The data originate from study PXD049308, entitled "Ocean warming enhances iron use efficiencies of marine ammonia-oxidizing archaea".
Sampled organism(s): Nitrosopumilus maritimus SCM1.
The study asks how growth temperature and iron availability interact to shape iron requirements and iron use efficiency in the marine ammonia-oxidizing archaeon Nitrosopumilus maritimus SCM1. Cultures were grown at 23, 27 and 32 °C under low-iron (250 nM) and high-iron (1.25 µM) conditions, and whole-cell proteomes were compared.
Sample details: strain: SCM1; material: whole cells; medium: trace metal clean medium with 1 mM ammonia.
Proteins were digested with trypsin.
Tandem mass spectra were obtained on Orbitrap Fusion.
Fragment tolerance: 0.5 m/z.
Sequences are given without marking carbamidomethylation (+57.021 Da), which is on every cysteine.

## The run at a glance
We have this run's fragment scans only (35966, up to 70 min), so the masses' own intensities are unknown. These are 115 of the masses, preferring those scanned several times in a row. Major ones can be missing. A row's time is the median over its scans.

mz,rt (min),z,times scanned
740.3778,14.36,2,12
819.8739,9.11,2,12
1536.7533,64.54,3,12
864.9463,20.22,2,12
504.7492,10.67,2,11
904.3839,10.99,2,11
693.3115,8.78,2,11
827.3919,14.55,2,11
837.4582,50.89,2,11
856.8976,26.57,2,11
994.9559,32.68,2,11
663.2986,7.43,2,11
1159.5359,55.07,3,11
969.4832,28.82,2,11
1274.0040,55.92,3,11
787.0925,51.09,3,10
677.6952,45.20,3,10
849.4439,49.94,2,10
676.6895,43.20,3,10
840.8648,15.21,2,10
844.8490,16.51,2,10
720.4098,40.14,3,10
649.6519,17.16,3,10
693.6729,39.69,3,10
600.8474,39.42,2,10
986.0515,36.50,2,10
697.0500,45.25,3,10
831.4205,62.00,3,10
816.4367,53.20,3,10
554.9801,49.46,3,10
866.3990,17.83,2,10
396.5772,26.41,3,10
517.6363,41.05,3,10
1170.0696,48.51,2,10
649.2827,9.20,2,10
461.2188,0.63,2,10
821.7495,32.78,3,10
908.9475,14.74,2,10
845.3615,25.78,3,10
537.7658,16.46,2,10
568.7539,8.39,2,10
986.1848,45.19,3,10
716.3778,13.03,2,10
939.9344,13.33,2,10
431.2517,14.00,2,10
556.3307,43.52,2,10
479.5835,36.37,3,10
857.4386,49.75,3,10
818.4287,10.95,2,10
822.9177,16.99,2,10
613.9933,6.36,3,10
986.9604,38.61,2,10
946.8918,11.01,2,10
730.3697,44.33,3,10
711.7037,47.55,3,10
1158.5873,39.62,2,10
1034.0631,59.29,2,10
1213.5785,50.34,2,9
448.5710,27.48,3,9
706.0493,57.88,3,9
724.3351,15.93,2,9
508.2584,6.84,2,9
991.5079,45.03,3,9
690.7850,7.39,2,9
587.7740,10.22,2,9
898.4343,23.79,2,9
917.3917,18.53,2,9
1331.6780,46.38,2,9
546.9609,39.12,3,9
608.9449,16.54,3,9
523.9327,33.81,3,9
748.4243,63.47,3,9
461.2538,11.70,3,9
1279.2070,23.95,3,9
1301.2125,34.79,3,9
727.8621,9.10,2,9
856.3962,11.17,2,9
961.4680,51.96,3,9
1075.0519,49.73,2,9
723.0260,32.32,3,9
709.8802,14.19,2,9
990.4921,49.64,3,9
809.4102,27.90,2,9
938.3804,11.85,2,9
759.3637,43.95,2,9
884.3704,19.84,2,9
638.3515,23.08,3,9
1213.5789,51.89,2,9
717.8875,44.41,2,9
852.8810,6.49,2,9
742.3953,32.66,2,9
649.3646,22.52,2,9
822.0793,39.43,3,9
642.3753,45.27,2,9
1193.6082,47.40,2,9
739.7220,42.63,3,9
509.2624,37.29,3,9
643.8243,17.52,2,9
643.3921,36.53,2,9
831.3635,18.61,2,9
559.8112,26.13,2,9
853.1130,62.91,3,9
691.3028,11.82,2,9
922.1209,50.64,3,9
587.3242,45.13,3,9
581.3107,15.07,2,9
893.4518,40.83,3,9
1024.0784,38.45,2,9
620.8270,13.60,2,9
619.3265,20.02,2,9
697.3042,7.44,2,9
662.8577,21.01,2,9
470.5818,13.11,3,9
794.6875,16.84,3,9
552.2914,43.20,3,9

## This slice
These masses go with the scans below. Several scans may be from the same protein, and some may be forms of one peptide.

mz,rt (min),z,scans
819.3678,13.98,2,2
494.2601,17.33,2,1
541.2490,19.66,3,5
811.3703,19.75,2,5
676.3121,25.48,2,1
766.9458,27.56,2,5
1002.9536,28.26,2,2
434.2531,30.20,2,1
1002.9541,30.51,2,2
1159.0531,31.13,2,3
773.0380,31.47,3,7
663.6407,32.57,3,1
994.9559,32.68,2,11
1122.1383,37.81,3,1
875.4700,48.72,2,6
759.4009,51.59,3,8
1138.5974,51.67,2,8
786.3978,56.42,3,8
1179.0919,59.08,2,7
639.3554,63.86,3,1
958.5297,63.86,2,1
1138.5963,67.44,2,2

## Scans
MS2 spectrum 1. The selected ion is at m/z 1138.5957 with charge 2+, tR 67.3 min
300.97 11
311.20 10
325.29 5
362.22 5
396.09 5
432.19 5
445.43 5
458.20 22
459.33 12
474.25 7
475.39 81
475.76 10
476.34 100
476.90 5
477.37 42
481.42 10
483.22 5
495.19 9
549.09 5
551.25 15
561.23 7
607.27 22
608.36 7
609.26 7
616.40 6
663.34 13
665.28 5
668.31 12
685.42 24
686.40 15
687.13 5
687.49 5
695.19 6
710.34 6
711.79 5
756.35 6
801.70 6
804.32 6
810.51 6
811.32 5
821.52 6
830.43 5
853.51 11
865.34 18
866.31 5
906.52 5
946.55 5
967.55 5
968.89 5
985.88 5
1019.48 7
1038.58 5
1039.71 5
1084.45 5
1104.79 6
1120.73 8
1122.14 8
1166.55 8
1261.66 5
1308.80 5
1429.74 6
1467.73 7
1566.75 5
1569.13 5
Rank 1: NDAFYVVDSVSLLGGAPLPVDK
Match confidence: probable
From: Serine--pyruvate transaminase (Nmar_1731, A9A2V0)
Interpreted peaks:
y4+ 458.20
y6+ 668.31
y9+ 853.51
y12+ 1166.55
y15+ 1467.73
y16+ 1566.75
b3+ 300.97
b6+ 710.34

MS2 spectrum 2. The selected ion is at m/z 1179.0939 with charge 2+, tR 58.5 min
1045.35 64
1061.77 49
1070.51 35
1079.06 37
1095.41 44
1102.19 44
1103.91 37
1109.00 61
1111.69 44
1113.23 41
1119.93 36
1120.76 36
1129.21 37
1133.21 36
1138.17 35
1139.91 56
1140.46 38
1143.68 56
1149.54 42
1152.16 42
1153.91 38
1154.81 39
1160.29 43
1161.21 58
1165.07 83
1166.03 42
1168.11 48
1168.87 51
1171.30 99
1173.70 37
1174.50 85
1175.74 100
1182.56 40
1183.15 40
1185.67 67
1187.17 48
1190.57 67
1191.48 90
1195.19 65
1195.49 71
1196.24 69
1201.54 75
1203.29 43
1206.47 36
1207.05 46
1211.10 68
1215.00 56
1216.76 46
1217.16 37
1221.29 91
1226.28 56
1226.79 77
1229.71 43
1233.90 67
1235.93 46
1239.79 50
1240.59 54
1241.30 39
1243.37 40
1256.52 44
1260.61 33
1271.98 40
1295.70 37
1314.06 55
Rank 1: TISAISSTLAMMGYEVDAQAGLK
Match confidence: possible
From: Serine--pyruvate transaminase (Nmar_1731, A9A2V0), if the peptide is right
Interpreted peaks: nothing assigned

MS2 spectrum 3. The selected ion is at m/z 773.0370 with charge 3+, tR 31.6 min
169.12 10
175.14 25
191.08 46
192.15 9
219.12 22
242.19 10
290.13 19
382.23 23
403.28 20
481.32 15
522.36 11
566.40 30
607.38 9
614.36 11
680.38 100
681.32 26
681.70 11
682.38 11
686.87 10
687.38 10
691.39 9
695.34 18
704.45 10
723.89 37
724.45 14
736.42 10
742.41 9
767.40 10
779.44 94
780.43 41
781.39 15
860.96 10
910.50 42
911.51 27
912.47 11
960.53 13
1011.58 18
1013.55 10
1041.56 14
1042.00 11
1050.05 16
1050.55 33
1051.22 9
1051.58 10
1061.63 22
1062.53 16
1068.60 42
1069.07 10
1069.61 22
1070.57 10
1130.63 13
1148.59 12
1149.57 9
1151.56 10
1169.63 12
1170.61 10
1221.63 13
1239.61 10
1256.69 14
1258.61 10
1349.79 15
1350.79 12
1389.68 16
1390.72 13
Rank 1: AFYVVHNETSTGTMVNYLDR
Match confidence: confident
From: Serine--pyruvate transaminase (Nmar_1731, A9A2V0)
Interpreted peaks:
y1+ 175.14
y2+ 290.13
y3+ 403.28
y4+ 566.40
y5+ 680.38
y6+ 779.44
y7+ 910.50
y8+ 1011.58
y9+ 1068.60
y10+ 1169.63
y11+ 1256.69
y18++ 1050.05
b2+ 219.12
b3+ 382.23
b4+ 481.32
b8+ 960.53
b9+ 1061.63
b10+ 1148.59
b13++ 704.45
y10-H2O+ 1151.56
y11-NH3+ 1239.61
b13-H2O+ 1389.68
b13-H2O++ 695.34
a2+ 191.08
p-H2O+++ 767.40
y5+ isotope 681.32
y6+ isotope 780.43
y7+ isotope 911.51
b9+ isotope 1062.53
b10+ isotope 1149.57
y10+ isotope 1170.61
b13-H2O+ isotope 1390.72

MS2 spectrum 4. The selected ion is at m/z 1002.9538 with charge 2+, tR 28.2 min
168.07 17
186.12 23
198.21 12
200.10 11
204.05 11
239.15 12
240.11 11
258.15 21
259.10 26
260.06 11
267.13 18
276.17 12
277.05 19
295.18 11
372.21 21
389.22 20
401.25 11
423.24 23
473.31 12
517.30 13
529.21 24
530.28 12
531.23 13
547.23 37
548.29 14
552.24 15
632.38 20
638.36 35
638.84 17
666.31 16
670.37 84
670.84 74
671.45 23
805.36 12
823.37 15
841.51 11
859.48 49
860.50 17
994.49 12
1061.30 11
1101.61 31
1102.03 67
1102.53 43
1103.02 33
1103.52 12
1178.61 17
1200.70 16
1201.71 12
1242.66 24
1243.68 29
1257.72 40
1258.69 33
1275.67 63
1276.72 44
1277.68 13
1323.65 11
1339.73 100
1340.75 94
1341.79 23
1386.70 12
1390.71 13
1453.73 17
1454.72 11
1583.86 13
Rank 1: YMQENPPNTM(+15.99)YFNLAR
Match confidence: probable
From: Serine--pyruvate transaminase (Nmar_1731, A9A2V0)
Interpreted peaks:
y4+ 473.31
y10+ 1242.66
y11+ 1339.73
y11++ 670.37
y12+ 1453.73
b2+ 295.18
b3+ 423.24
b4+ 552.24
b5+ 666.31
b2-H2O+ 277.05
a2+ 267.13
a5+ 638.36
y11+ isotope 1340.75
y12+ isotope 1454.72

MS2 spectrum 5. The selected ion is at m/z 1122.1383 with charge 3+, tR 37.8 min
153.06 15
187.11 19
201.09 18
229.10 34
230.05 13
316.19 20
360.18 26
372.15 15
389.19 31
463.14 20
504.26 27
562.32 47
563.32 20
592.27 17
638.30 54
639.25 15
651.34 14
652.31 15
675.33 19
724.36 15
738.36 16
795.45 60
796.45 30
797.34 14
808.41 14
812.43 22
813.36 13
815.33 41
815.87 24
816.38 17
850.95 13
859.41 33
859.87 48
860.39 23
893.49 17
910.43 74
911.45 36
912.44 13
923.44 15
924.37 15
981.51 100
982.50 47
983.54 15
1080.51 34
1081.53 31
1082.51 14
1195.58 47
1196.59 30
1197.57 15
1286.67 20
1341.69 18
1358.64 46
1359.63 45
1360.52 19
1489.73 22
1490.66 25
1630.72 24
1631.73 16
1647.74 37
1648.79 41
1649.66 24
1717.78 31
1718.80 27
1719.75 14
Rank 1: DAEFVIHPECSCTTPMMYDVADGSFDNQK
Match confidence: confident
From: Quinolinate synthase (nadA, A9A1F6)
Interpreted peaks:
y3+ 389.19
y4+ 504.26
y5+ 651.34
y6+ 738.36
y7+ 795.45
y8+ 910.43
y9+ 981.51
y10+ 1080.51
y11+ 1195.58
y12+ 1358.64
y13+ 1489.73
y15+ 1717.78
y15++ 859.41
b2+ 187.11
b3+ 316.19
b4+ 463.14
b5+ 562.32
b6+ 675.33
b7+ 812.43
b14+ 1647.74
y3-NH3+ 372.15
y8-NH3+ 893.49
y12-NH3+ 1341.69
b14-H2O++ 815.33
b5+ isotope 563.32
y7+ isotope 796.45
b7+ isotope 813.36
y8+ isotope 911.45
y9+ isotope 982.50
y11+ isotope 1196.59
y12+ isotope 1359.63
y13+ isotope 1490.66
b14+ isotope 1648.79
y15+ isotope 1718.80

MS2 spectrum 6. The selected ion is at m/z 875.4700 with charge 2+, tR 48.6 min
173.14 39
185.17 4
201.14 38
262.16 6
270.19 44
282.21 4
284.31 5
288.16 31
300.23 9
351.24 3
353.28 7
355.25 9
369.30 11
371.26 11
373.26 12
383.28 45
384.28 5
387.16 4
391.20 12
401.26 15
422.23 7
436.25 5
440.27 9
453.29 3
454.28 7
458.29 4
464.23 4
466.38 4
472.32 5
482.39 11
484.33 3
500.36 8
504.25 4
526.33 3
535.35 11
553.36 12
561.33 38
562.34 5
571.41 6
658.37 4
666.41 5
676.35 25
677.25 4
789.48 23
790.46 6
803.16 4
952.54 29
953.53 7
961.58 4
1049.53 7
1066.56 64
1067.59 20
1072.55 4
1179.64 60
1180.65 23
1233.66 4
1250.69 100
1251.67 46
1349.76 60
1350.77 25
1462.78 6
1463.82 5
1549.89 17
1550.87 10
Rank 1: SISIVALNYLDGLEDK
Match confidence: confident
From: Serine--pyruvate transaminase (Nmar_1731, A9A2V0)
Interpreted peaks:
y2+ 262.16
y3+ 391.20
y4+ 504.25
y5+ 561.33
y6+ 676.35
y7+ 789.48
y8+ 952.54
y9+ 1066.56
y10+ 1179.64
y11+ 1250.69
y12+ 1349.76
y13+ 1462.78
y14+ 1549.89
b2+ 201.14
b3+ 288.16
b4+ 401.26
b5+ 500.36
b6+ 571.41
b9+ 961.58
y6-H2O+ 658.37
y9-NH3+ 1049.53
y11-NH3+ 1233.66
b3-H2O+ 270.19
b4-H2O+ 383.28
b5-H2O+ 482.39
b6-H2O+ 553.36
a2+ 173.14
a5+ 472.32
a4+ or y3-H2O+ 373.26
y5+ isotope 562.34
y6+ isotope 677.25
y7+ isotope 790.46
y8+ isotope 953.53
y9+ isotope 1067.59
y10+ isotope 1180.65
y11+ isotope 1251.67
y12+ isotope 1350.77
y13+ isotope 1463.82
y14+ isotope 1550.87

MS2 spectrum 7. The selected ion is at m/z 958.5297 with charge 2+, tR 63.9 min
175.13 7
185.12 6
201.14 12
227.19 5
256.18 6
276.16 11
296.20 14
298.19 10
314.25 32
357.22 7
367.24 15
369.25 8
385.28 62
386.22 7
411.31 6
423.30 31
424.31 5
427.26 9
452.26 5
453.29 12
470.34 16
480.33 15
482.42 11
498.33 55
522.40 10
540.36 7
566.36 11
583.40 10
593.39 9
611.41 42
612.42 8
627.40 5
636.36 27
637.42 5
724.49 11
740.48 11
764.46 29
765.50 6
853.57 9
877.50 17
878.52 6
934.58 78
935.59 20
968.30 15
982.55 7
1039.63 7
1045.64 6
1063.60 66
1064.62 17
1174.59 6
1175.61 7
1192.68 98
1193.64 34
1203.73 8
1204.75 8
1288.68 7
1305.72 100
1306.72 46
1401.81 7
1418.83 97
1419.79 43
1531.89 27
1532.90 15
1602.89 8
Rank 1: EALAILLEEGLQNVFTR
Match confidence: confident
From: Serine--pyruvate transaminase (Nmar_1731, A9A2V0)
Interpreted peaks:
y1+ 175.13
y2+ 276.16
y3+ 423.30
y4+ 522.40
y5+ 636.36
y6+ 764.46
y7+ 877.50
y8+ 934.58
y9+ 1063.60
y10+ 1192.68
y11+ 1305.72
y12+ 1418.83
y13+ 1531.89
y14+ 1602.89
b2+ 201.14
b3+ 314.25
b4+ 385.28
b5+ 498.33
b6+ 611.41
b7+ 724.49
b8+ 853.57
b9+ 982.55
b10+ 1039.63
y9-H2O+ 1045.64
y10-H2O+ 1174.59
y10-NH3+ 1175.61
y11-NH3+ 1288.68
y12-NH3+ 1401.81
b3-H2O+ 296.20
b4-H2O+ 367.24
b5-H2O+ 480.33
b6-H2O+ 593.39
a4+ 357.22
a5+ 470.34
a6+ 583.40
b4+ isotope 386.22
y3+ isotope 424.31
b6+ isotope 612.42
y5+ isotope 637.42
y6+ isotope 765.50
y7+ isotope 878.52
y8+ isotope 935.59
y9+ isotope 1064.62
y10+ isotope 1193.64
y11+ isotope 1306.72
y12+ isotope 1419.79
y13+ isotope 1532.90

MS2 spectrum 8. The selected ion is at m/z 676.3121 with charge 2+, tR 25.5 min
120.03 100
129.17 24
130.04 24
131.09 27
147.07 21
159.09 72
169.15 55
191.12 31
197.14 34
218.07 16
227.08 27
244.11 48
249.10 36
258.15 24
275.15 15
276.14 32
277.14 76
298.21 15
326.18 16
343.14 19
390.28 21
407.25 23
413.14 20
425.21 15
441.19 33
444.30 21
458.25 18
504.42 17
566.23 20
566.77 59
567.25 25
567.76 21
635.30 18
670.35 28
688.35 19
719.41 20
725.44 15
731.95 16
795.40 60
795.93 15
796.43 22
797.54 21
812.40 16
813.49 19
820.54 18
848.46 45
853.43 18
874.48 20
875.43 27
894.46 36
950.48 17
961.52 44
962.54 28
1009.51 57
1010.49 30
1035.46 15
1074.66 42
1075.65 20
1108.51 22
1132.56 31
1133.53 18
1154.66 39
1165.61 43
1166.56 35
Rank 1: WGVDVCMTGAQK
Match confidence: confident
From: Serine--pyruvate transaminase (Nmar_1731, A9A2V0)
Interpreted peaks:
y1+ 147.07
y2+ 275.15
y5+ 504.42
y6+ 635.30
y7+ 795.40
y8+ 894.46
y9+ 1009.51
y10+ 1108.51
y11+ 1165.61
b2+ 244.11
b3+ 343.14
b4+ 458.25
b7+ 848.46
y1-H2O+ 129.17
y2-NH3+ 258.15
y9+ isotope 1010.49
y11+ isotope 1166.56

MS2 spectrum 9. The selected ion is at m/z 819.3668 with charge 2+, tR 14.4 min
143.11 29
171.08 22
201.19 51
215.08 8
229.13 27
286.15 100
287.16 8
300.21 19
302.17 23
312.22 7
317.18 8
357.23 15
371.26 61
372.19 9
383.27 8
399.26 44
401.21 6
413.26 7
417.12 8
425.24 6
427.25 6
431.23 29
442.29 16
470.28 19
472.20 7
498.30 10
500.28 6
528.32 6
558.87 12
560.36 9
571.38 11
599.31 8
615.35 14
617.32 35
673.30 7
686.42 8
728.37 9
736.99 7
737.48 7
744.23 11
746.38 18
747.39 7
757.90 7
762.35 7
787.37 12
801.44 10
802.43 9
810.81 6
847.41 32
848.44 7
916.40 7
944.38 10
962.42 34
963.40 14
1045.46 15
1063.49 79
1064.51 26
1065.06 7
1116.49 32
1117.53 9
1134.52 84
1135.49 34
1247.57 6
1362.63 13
Rank 1: VGCM(+15.99)GEVSPYHVMR
Match confidence: probable
Close rivals: VGCMGEVSPYHVM(+15.99)R, unlikely
From: Serine--pyruvate transaminase (Nmar_1731, A9A2V0)
Interpreted peaks under the best match:
b3+ 317.18
b11++ 617.32
b9-NH3+ 916.40

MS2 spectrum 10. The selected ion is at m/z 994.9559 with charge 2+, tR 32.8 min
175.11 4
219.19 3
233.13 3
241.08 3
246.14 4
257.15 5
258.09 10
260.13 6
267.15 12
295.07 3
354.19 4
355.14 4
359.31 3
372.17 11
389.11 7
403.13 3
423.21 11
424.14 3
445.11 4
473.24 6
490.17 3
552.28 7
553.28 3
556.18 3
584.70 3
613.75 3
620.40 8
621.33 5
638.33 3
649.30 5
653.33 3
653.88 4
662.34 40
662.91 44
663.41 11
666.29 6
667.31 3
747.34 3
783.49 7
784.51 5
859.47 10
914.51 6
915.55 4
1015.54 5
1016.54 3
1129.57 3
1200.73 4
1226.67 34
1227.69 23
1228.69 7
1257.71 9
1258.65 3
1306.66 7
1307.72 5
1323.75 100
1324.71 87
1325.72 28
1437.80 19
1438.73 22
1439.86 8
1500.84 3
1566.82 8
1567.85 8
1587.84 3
Against scan 4, the neutral mass is about 16.00 Da lighter. Shared peaks include that scan's b2+, b3+, b4+, b5+ and y4+. Moved by the same mass, divided by the ion's charge: scan 4's y10+ to 1226.67, y11+ to 1323.75, y11++ to 662.34, y12+ to 1437.80.
Rank 1: YMQENPPNTMYFNLAR
Match confidence: confident
From: Serine--pyruvate transaminase (Nmar_1731, A9A2V0)
Interpreted peaks:
y1+ 175.11
y2+ 246.14
y3+ 359.31
y4+ 473.24
y5+ 620.40
y6+ 783.49
y7+ 914.51
y8+ 1015.54
y9+ 1129.57
y10+ 1226.67
y11+ 1323.75
y11++ 662.34
y12+ 1437.80
y13+ 1566.82
b2+ 295.07
b3+ 423.21
b4+ 552.28
b5+ 666.29
y11-NH3+ 1306.66
b5-NH3+ 649.30
a2+ 267.15
a5+ 638.33
b3+ isotope 424.14
b4+ isotope 553.28
b5+ isotope 667.31
y7+ isotope 915.55
y8+ isotope 1016.54
y10+ isotope 1227.69
y11-NH3+ isotope 1307.72
y11+ isotope 1324.71
y13+ isotope 1567.85

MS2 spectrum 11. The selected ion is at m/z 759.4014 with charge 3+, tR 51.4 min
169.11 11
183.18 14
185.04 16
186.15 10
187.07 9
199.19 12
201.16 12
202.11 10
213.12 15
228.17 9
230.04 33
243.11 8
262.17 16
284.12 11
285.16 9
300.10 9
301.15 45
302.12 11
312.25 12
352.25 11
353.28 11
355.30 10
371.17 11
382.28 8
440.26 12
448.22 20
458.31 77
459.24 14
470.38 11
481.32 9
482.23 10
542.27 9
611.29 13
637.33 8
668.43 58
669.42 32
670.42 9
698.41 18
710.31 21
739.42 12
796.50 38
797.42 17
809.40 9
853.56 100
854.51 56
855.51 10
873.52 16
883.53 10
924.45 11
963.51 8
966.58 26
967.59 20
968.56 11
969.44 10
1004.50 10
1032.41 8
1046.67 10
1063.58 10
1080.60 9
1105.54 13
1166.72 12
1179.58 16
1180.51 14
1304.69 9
Same neutral mass as scan 1, at another charge, but 16 min earlier. The peaks in common include that scan's b3+, b6+, y4+, y6+, y9+ and y12+.
Rank 1: NDAFYVVDSVSLLGGAPLPVDK
Match confidence: confident
From: Serine--pyruvate transaminase (Nmar_1731, A9A2V0)
Interpreted peaks:
y2+ 262.17
y4+ 458.31
y6+ 668.43
y7+ 739.42
y8+ 796.50
y9+ 853.56
y10+ 966.58
y12+ 1166.72
b2+ 230.04
b3+ 301.15
b4+ 448.22
b5+ 611.29
b6+ 710.31
b7+ 809.40
b8+ 924.45
y4-H2O+ 440.26
b2-NH3+ 213.12
b3-NH3+ 284.12
b11-H2O+ 1179.58
y4+ isotope 459.24
y6+ isotope 669.42
y8+ isotope 797.42
y9+ isotope 854.51
y10+ isotope 967.59
b11-H2O+ isotope 1180.51

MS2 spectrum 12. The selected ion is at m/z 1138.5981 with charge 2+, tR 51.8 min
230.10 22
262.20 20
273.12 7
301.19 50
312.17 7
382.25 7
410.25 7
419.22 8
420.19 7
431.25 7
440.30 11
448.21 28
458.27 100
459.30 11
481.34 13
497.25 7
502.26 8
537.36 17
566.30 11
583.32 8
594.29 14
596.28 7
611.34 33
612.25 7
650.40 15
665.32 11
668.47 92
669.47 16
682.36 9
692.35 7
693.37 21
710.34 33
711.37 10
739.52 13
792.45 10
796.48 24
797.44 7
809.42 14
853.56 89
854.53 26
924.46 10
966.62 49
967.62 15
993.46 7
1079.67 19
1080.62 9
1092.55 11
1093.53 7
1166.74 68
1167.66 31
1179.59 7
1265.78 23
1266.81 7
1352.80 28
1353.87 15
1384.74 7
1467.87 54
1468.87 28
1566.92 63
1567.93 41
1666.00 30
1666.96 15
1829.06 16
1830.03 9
Same neutral mass as scan 11, in a different charge state and at about the same time. Recurring here: that scan's y2+, y4+, y6+, y7+, y8+, y9+, y10+ and y12+.
Rank 1: NDAFYVVDSVSLLGGAPLPVDK
Match confidence: confident
From: Serine--pyruvate transaminase (Nmar_1731, A9A2V0)
Interpreted peaks:
y2+ 262.20
y4+ 458.27
y6+ 668.47
y7+ 739.52
y8+ 796.48
y9+ 853.56
y10+ 966.62
y11+ 1079.67
y12+ 1166.74
y13+ 1265.78
y14+ 1352.80
y15+ 1467.87
y16+ 1566.92
y17+ 1666.00
y18+ 1829.06
b2+ 230.10
b3+ 301.19
b4+ 448.21
b5+ 611.34
b6+ 710.34
b7+ 809.42
b8+ 924.46
y4-H2O+ 440.30
y6-H2O+ 650.40
b4-NH3+ 431.25
b5-NH3+ 594.29
b6-H2O+ 692.35
b6-NH3+ 693.37
b7-NH3+ 792.45
b9-H2O+ 993.46
b10-H2O+ 1092.55
b11-H2O+ 1179.59
a3+ 273.12
a5+ 583.32
a6+ 682.36
y4+ isotope 459.30
b5+ isotope 612.25
y6+ isotope 669.47
b6+ isotope 711.37
y8+ isotope 797.44
y9+ isotope 854.53
y10+ isotope 967.62
y11+ isotope 1080.62
y12+ isotope 1167.66
y13+ isotope 1266.81
y14+ isotope 1353.87
y15+ isotope 1468.87
y16+ isotope 1567.93
y17+ isotope 1666.96
y18+ isotope 1830.03

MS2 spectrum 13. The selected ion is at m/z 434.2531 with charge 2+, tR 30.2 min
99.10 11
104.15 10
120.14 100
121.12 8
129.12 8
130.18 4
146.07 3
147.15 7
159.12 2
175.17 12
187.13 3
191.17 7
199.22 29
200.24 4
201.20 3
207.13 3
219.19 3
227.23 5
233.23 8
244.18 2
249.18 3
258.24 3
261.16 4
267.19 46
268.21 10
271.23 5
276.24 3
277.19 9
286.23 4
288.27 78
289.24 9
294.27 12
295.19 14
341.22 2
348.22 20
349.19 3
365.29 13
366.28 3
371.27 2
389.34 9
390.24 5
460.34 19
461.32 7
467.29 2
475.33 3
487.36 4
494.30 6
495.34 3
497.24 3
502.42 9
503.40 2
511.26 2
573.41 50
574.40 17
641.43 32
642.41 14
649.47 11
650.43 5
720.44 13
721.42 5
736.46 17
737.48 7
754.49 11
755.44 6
Rank 1: IIFEAFK
Match confidence: confident
From: Acyl-CoA hydrolase (Nmar_0564, A9A247)
Interpreted peaks:
y1+ 147.15
y2+ 294.27
y3+ 365.29
y4+ 494.30
y5+ 641.43
y6+ 754.49
b2+ 227.23
b5+ 574.40
y1-H2O+ 129.12
y2-H2O+ 276.24
y2-NH3+ 277.19
y3-NH3+ 348.22
y6-H2O+ 736.46
a2+ 199.22
a4+ 475.33
imm(F) 120.14
y3+ isotope 366.28
y5+ isotope 642.41
y6+ isotope 755.44

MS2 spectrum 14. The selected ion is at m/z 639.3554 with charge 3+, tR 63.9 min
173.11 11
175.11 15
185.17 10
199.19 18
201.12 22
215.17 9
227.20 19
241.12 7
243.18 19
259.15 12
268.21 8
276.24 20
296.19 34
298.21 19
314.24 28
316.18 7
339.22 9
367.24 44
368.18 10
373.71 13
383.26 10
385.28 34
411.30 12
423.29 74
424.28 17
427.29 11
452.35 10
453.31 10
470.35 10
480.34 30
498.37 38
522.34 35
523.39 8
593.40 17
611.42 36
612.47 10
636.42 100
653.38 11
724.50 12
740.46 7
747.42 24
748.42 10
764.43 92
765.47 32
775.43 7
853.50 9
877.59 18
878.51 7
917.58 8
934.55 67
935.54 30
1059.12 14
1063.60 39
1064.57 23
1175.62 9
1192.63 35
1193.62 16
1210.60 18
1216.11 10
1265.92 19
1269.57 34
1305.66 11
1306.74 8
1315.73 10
The same neutral mass as scan 7, at another charge and at about the same time. Recurring here: that scan's y4+, y5+, y6+, y7+, y8+, y9+, y10+ and y11+.
Rank 1: EALAILLEEGLQNVFTR
Match confidence: confident
From: Serine--pyruvate transaminase (Nmar_1731, A9A2V0)
Interpreted peaks:
y1+ 175.11
y2+ 276.24
y3+ 423.29
y4+ 522.34
y5+ 636.42
y6+ 764.43
y7+ 877.59
y8+ 934.55
y9+ 1063.60
y10+ 1192.63
y11+ 1305.66
y11++ 653.38
b2+ 201.12
b3+ 314.24
b4+ 385.28
b5+ 498.37
b6+ 611.42
b7+ 724.50
b8+ 853.50
b8++ 427.29
y2-NH3+ 259.15
y10-NH3+ 1175.62
b3-H2O+ 296.19
b4-H2O+ 367.24
b5-H2O+ 480.34
b6-H2O+ 593.40
a2+ 173.11
a5+ 470.35
b14++ or y6-NH3+ 747.42
b4-H2O+ isotope 368.18
y3+ isotope 424.28
y4+ isotope 523.39
b6+ isotope 612.47
y6+ isotope 765.47
y7+ isotope 878.51
y8+ isotope 935.54
y9+ isotope 1064.57
y10+ isotope 1193.62
y11+ isotope 1306.74

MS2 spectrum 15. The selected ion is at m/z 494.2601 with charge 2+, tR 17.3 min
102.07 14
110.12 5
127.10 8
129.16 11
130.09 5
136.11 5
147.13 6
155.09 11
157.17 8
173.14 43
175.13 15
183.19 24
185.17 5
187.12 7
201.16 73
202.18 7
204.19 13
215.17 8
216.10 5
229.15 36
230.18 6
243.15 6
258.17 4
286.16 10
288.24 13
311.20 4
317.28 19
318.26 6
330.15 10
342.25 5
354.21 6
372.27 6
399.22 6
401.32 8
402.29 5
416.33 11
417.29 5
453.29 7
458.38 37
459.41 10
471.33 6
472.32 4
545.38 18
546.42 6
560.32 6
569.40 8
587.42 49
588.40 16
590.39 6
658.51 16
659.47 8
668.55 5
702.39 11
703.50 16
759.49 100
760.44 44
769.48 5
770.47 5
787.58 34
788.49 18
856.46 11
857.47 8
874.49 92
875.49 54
Rank 1: LDGDEGLLR
Match confidence: confident
From: Acyl-CoA hydrolase (Nmar_0564, A9A247)
Interpreted peaks:
y1+ 175.13
y2+ 288.24
y3+ 401.32
y4+ 458.38
y5+ 587.42
y6+ 702.39
y7+ 759.49
y8+ 874.49
b2+ 229.15
b3+ 286.16
y1-H2O+ 157.17
y8-H2O+ 856.46
a2+ 201.16
a3+ 258.17
y5-H2O+ or b6-H2O+ 569.40
y4+ isotope 459.41
y5+ isotope 588.40
y7+ isotope 760.44
y8+ isotope 875.49

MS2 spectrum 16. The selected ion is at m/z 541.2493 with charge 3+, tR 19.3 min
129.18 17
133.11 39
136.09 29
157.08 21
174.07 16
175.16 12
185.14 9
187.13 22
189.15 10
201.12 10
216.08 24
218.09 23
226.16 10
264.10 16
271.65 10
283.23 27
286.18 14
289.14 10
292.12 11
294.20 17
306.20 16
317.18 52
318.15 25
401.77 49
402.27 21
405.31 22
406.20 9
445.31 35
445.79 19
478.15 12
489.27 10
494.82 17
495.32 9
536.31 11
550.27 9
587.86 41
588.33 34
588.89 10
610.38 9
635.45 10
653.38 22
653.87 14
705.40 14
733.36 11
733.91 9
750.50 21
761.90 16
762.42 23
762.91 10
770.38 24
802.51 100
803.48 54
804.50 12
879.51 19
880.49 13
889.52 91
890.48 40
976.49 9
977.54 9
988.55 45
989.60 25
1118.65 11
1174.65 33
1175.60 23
Rank 1: VGCMGEVSPYHVMR
Match confidence: confident
From: Serine--pyruvate transaminase (Nmar_1731, A9A2V0)
Interpreted peaks:
y1+ 175.16
y2+ 306.20
y3+ 405.31
y5+ 705.40
y6+ 802.51
y7+ 889.52
y7++ 445.31
y8+ 988.55
y8++ 494.82
y10+ 1174.65
y10++ 587.86
y11++ 653.38
y13++ 761.90
b3+ 317.18
a2+ 129.18
b2+ or y1-H2O+ 157.08
a3+ or y2-NH3+ 289.14
b8-H2O++ or y6++ 401.77
b7+ or y12++ 733.36
imm(Y) 136.09
y6+ isotope 803.48
y7+ isotope 890.48
y8+ isotope 989.60
y10+ isotope 1175.60

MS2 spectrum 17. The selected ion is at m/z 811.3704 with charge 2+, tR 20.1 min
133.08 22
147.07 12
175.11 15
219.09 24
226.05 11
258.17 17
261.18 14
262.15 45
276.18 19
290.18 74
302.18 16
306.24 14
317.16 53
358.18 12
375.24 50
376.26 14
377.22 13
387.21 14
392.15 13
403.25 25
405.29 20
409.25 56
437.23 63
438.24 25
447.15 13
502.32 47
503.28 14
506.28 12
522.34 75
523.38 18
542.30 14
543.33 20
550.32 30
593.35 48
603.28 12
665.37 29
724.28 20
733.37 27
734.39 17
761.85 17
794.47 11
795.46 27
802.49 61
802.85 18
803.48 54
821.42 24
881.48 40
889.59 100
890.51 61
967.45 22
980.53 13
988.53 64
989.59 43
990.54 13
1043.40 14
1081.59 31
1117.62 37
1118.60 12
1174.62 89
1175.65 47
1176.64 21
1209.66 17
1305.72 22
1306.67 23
The same neutral mass as scan 16, in a different charge state. Shared peaks include scan 16's b3+, y1+, y2+, y3+, y7+, y8+, y10+ and y13++.
Rank 1: VGCMGEVSPYHVMR
Match confidence: confident
From: Serine--pyruvate transaminase (Nmar_1731, A9A2V0)
Interpreted peaks:
y1+ 175.11
y2+ 306.24
y3+ 405.29
y4+ 542.30
y7+ 889.59
y8+ 988.53
y9+ 1117.62
y10+ 1174.62
y11+ 1305.72
y13++ 761.85
b3+ 317.16
b7+ 733.37
y3-H2O+ 387.21
y7+ isotope 890.51
y8+ isotope 989.59
y9+ isotope 1118.60
y10+ isotope 1175.65

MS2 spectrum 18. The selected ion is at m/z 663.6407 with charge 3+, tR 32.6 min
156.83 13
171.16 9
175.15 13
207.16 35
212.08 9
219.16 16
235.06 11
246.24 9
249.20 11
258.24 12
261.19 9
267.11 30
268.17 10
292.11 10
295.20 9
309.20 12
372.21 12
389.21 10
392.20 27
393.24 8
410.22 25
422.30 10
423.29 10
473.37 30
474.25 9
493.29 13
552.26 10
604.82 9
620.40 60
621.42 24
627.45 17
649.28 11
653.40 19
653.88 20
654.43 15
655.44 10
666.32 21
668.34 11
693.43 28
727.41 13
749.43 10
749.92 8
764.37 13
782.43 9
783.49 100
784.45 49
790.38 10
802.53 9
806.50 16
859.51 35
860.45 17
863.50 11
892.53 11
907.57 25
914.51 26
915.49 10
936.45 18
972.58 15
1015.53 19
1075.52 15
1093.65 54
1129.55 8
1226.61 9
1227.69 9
The same neutral mass as scan 10, in a different charge state and at about the same time. The peaks in common include that scan's y2+, y4+, y5+, y6+, y7+, y8+, y9+ and y10+.
Rank 1: YMQENPPNTMYFNLAR
Match confidence: confident
From: Serine--pyruvate transaminase (Nmar_1731, A9A2V0)
Interpreted peaks:
y1+ 175.15
y2+ 246.24
y4+ 473.37
y5+ 620.40
y6+ 783.49
y7+ 914.51
y8+ 1015.53
y9+ 1129.55
y10+ 1226.61
b2+ 295.20
b3+ 423.29
b4+ 552.26
b5+ 666.32
b9+ 1075.52
b5-NH3+ 649.28
b12-H2O++ 749.92
b14-H2O++ 863.50
a2+ 267.11
y4+ isotope 474.25
y5+ isotope 621.42
y6+ isotope 784.45
y7+ isotope 915.49

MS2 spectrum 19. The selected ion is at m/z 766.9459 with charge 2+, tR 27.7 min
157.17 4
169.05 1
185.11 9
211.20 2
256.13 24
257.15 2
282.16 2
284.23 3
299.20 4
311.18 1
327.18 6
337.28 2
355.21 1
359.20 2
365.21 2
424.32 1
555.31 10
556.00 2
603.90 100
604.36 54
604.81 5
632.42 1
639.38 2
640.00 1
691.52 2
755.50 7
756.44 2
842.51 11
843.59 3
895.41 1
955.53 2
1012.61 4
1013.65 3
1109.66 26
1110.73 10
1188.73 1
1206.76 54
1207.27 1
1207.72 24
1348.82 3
Rank 1: AIAAPPGISPISVSPR
Match confidence: confident
From: Serine--pyruvate transaminase (Nmar_1731, A9A2V0)
Interpreted peaks:
y3+ 359.20
y7+ 755.50
y8+ 842.51
y10+ 1012.61
y11+ 1109.66
y11++ 555.31
y12+ 1206.76
y12++ 603.90
y13++ 639.38
y14+ 1348.82
b2+ 185.11
b3+ 256.13
b4+ 327.18
b5+ 424.32
b8+ 691.52
y12-H2O+ 1188.73
a4+ 299.20
y7+ isotope 756.44
y8+ isotope 843.59
y10+ isotope 1013.65
y11+ isotope 1110.73

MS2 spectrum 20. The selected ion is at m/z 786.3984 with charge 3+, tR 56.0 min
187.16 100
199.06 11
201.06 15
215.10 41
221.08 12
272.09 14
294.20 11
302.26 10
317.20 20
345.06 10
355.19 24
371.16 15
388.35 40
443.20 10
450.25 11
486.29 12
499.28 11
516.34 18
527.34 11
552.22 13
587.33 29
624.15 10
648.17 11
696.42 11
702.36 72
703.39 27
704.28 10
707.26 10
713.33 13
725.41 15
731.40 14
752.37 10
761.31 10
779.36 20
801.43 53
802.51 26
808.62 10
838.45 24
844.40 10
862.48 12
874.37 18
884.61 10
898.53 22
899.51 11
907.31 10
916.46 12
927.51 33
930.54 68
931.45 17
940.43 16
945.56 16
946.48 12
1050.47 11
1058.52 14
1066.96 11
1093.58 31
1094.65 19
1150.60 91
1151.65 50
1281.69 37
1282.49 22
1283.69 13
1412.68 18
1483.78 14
Rank 1: TISAISSTLAMMGYEVDAQAGLK
Match confidence: confident
From: Serine--pyruvate transaminase (Nmar_1731, A9A2V0)
Interpreted peaks:
y3+ 317.20
y4+ 388.35
y5+ 516.34
y6+ 587.33
y6++ 294.20
y7+ 702.36
y8+ 801.43
y9+ 930.54
y10+ 1093.58
y11+ 1150.60
y12+ 1281.69
y13+ 1412.68
y13++ 707.26
y14+ 1483.78
b2+ 215.10
b3+ 302.26
b5+ 486.29
b8+ 761.31
b9+ 874.37
b10+ 945.56
b15++ 779.36
y5-NH3+ 499.28
b4-H2O+ 355.19
a2+ 187.16
b10-H2O+ or y18-H2O++ 927.51
y7+ isotope 703.39
y8+ isotope 802.51
y9+ isotope 931.45
b10+ isotope 946.48
y10+ isotope 1094.65
y11+ isotope 1151.65

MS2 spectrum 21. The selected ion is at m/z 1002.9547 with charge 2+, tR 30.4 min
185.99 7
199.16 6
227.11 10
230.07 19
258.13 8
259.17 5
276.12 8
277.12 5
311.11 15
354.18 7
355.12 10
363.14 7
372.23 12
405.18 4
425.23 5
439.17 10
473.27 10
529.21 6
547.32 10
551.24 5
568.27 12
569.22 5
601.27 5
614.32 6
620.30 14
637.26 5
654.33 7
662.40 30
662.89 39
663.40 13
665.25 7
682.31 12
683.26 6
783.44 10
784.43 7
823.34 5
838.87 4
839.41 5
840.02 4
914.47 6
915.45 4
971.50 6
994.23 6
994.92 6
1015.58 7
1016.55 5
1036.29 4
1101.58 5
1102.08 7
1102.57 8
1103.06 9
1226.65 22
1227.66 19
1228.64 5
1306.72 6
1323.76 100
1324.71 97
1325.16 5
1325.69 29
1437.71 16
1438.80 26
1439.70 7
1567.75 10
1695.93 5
Relative to scan 18, this peptide measures about 15.99 Da heavier. The peaks in common include that scan's y4+, y5+, y6+, y7+, y8+ and y10+. Shifted by that mass: that scan's b2+ to 311.11, b3+ to 439.17, b4+ to 568.27, b5+ to 682.31.
Rank 1: YM(+15.99)QENPPNTMYFNLAR
Match confidence: confident
From: Serine--pyruvate transaminase (Nmar_1731, A9A2V0)
Interpreted peaks:
y4+ 473.27
y5+ 620.30
y6+ 783.44
y7+ 914.47
y8+ 1015.58
y10+ 1226.65
y11+ 1323.76
y11++ 662.40
y12+ 1437.71
b2+ 311.11
b3+ 439.17
b4+ 568.27
b5+ 682.31
y11-NH3+ 1306.72
y14-H2O++ 838.87
b4-NH3+ 551.24
b5-NH3+ 665.25
a5+ 654.33
b4+ isotope 569.22
b5+ isotope 683.26
y7+ isotope 915.45
y8+ isotope 1016.55
y10+ isotope 1227.66
y11+ isotope 1324.71

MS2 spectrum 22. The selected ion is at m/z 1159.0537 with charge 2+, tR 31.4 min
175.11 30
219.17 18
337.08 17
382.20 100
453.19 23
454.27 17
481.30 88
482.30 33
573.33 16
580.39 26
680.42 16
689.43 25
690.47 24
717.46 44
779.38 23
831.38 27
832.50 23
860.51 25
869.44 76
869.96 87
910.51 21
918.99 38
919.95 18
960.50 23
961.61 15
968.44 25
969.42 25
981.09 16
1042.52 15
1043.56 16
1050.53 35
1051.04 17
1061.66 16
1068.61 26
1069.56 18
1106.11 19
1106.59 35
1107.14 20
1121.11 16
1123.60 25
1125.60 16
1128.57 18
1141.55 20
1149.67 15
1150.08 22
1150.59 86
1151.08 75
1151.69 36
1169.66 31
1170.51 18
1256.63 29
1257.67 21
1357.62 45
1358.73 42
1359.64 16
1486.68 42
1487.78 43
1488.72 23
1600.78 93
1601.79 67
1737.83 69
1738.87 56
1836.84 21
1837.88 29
Same neutral mass as scan 3, in a different charge state and at about the same time. The peaks in common include that scan's b9+, y1+, y5+, y6+, y7+, y9+, y10+ and y11+.
Rank 1: AFYVVHNETSTGTMVNYLDR
Match confidence: confident
From: Serine--pyruvate transaminase (Nmar_1731, A9A2V0)
Interpreted peaks:
y1+ 175.11
y5+ 680.42
y6+ 779.38
y7+ 910.51
y9+ 1068.61
y10+ 1169.66
y11+ 1256.63
y12+ 1357.62
y13+ 1486.68
y14+ 1600.78
y15+ 1737.83
y15++ 869.44
y16+ 1836.84
y16++ 918.99
y17++ 968.44
y19++ 1123.60
b2+ 219.17
b3+ 382.20
b4+ 481.30
b5+ 580.39
b6+ 717.46
b7+ 831.38
b8+ 960.50
b9+ 1061.66
y15-H2O++ 860.51
b9-H2O+ 1043.56
a4+ 453.19
a6+ 689.43
p-H2O++ 1150.08
b4+ isotope 482.30
b8+ isotope 961.61
y9+ isotope 1069.56
y10+ isotope 1170.51
y11+ isotope 1257.67
y12+ isotope 1358.73
y13+ isotope 1487.78
y14+ isotope 1601.79
y15+ isotope 1738.87
y16+ isotope 1837.88

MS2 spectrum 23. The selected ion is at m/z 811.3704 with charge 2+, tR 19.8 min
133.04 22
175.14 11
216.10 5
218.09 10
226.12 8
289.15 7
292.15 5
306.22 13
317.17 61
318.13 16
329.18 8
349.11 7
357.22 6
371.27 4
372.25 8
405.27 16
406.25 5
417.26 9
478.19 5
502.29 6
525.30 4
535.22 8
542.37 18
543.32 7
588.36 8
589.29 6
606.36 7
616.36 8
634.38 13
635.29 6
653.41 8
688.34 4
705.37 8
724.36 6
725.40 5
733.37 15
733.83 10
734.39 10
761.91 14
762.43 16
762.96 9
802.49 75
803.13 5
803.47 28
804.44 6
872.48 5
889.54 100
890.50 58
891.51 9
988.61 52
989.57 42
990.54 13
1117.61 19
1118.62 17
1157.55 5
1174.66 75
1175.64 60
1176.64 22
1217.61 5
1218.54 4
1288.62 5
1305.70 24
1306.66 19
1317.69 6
The same precursor as scan 17 and at about the same time. Recurring here: that scan's y3+, y4+, y7+, y8+, y9+, y10+, y11+ and y13++.
Rank 1: VGCMGEVSPYHVMR
Match confidence: confident
From: Serine--pyruvate transaminase (Nmar_1731, A9A2V0)
Interpreted peaks:
y1+ 175.14
y2+ 306.22
y3+ 405.27
y4+ 542.37
y5+ 705.37
y7+ 889.54
y8+ 988.61
y9+ 1117.61
y10+ 1174.66
y11+ 1305.70
y11++ 653.41
y13++ 761.91
b3+ 317.17
b6+ 634.38
b7+ 733.37
b11+ 1217.61
y4-NH3+ 525.30
y5-NH3+ 688.34
y7-NH3+ 872.48
y10-NH3+ 1157.55
b6-H2O+ 616.36
a6+ 606.36
y3+ isotope 406.25
y4+ isotope 543.32
b6+ isotope 635.29
y7+ isotope 890.50
y9+ isotope 1118.62
y10+ isotope 1175.64
b11+ isotope 1218.54
y11+ isotope 1306.66

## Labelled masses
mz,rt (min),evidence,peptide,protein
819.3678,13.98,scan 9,VGCM(+15.99)GEVSPYHVMR (site uncertain),Serine--pyruvate transaminase (A9A2V0)
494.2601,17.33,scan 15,LDGDEGLLR,Acyl-CoA hydrolase (A9A247)
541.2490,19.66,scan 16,VGCMGEVSPYHVMR,Serine--pyruvate transaminase (A9A2V0)
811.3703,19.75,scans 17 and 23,VGCMGEVSPYHVMR,Serine--pyruvate transaminase (A9A2V0)
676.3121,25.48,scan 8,WGVDVCMTGAQK,Serine--pyruvate transaminase (A9A2V0)
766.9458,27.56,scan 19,AIAAPPGISPISVSPR,Serine--pyruvate transaminase (A9A2V0)
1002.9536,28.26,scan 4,YMQENPPNTM(+15.99)YFNLAR,Serine--pyruvate transaminase (A9A2V0)
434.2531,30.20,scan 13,IIFEAFK,Acyl-CoA hydrolase (A9A247)
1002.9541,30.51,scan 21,YM(+15.99)QENPPNTMYFNLAR,Serine--pyruvate transaminase (A9A2V0)
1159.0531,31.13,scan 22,AFYVVHNETSTGTMVNYLDR,Serine--pyruvate transaminase (A9A2V0)
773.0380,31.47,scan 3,AFYVVHNETSTGTMVNYLDR,Serine--pyruvate transaminase (A9A2V0)
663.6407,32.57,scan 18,YMQENPPNTMYFNLAR,Serine--pyruvate transaminase (A9A2V0)
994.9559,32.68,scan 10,YMQENPPNTMYFNLAR,Serine--pyruvate transaminase (A9A2V0)
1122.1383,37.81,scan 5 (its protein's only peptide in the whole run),DAEFVIHPECSCTTPMMYDVADGSFDNQK,nadA (rests on one peptide)
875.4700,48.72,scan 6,SISIVALNYLDGLEDK,Serine--pyruvate transaminase (A9A2V0)
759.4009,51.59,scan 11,NDAFYVVDSVSLLGGAPLPVDK,Serine--pyruvate transaminase (A9A2V0)
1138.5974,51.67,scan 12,NDAFYVVDSVSLLGGAPLPVDK,Serine--pyruvate transaminase (A9A2V0)
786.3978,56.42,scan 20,TISAISSTLAMMGYEVDAQAGLK,Serine--pyruvate transaminase (A9A2V0)
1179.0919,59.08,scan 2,TISAISSTLAMMGYEVDAQAGLK (uncertain),"Serine--pyruvate transaminase (A9A2V0), if the peptide is right"
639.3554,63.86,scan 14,EALAILLEEGLQNVFTR,Serine--pyruvate transaminase (A9A2V0)
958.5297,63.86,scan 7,EALAILLEEGLQNVFTR,Serine--pyruvate transaminase (A9A2V0)
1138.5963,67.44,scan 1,NDAFYVVDSVSLLGGAPLPVDK,Serine--pyruvate transaminase (A9A2V0)

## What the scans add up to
- Scans 1, 3, 4, 6, 7, 8, 9, 10, 11, 12, 14, 16, 17, 18, 19, 20, 21, 22 and 23: 9 peptides of Serine--pyruvate transaminase (Nmar_1731, A9A2V0). These scans cover residues 130-149, 157-206, 210-225, 250-266, 293-308 and 336-372 of its 381 residues. Scan 2 may belong here too.
- Scans 13 and 15: 2 peptides of Acyl-CoA hydrolase (Nmar_0564, A9A247). These scans cover residues 45-53 and 86-92 of its 137 residues.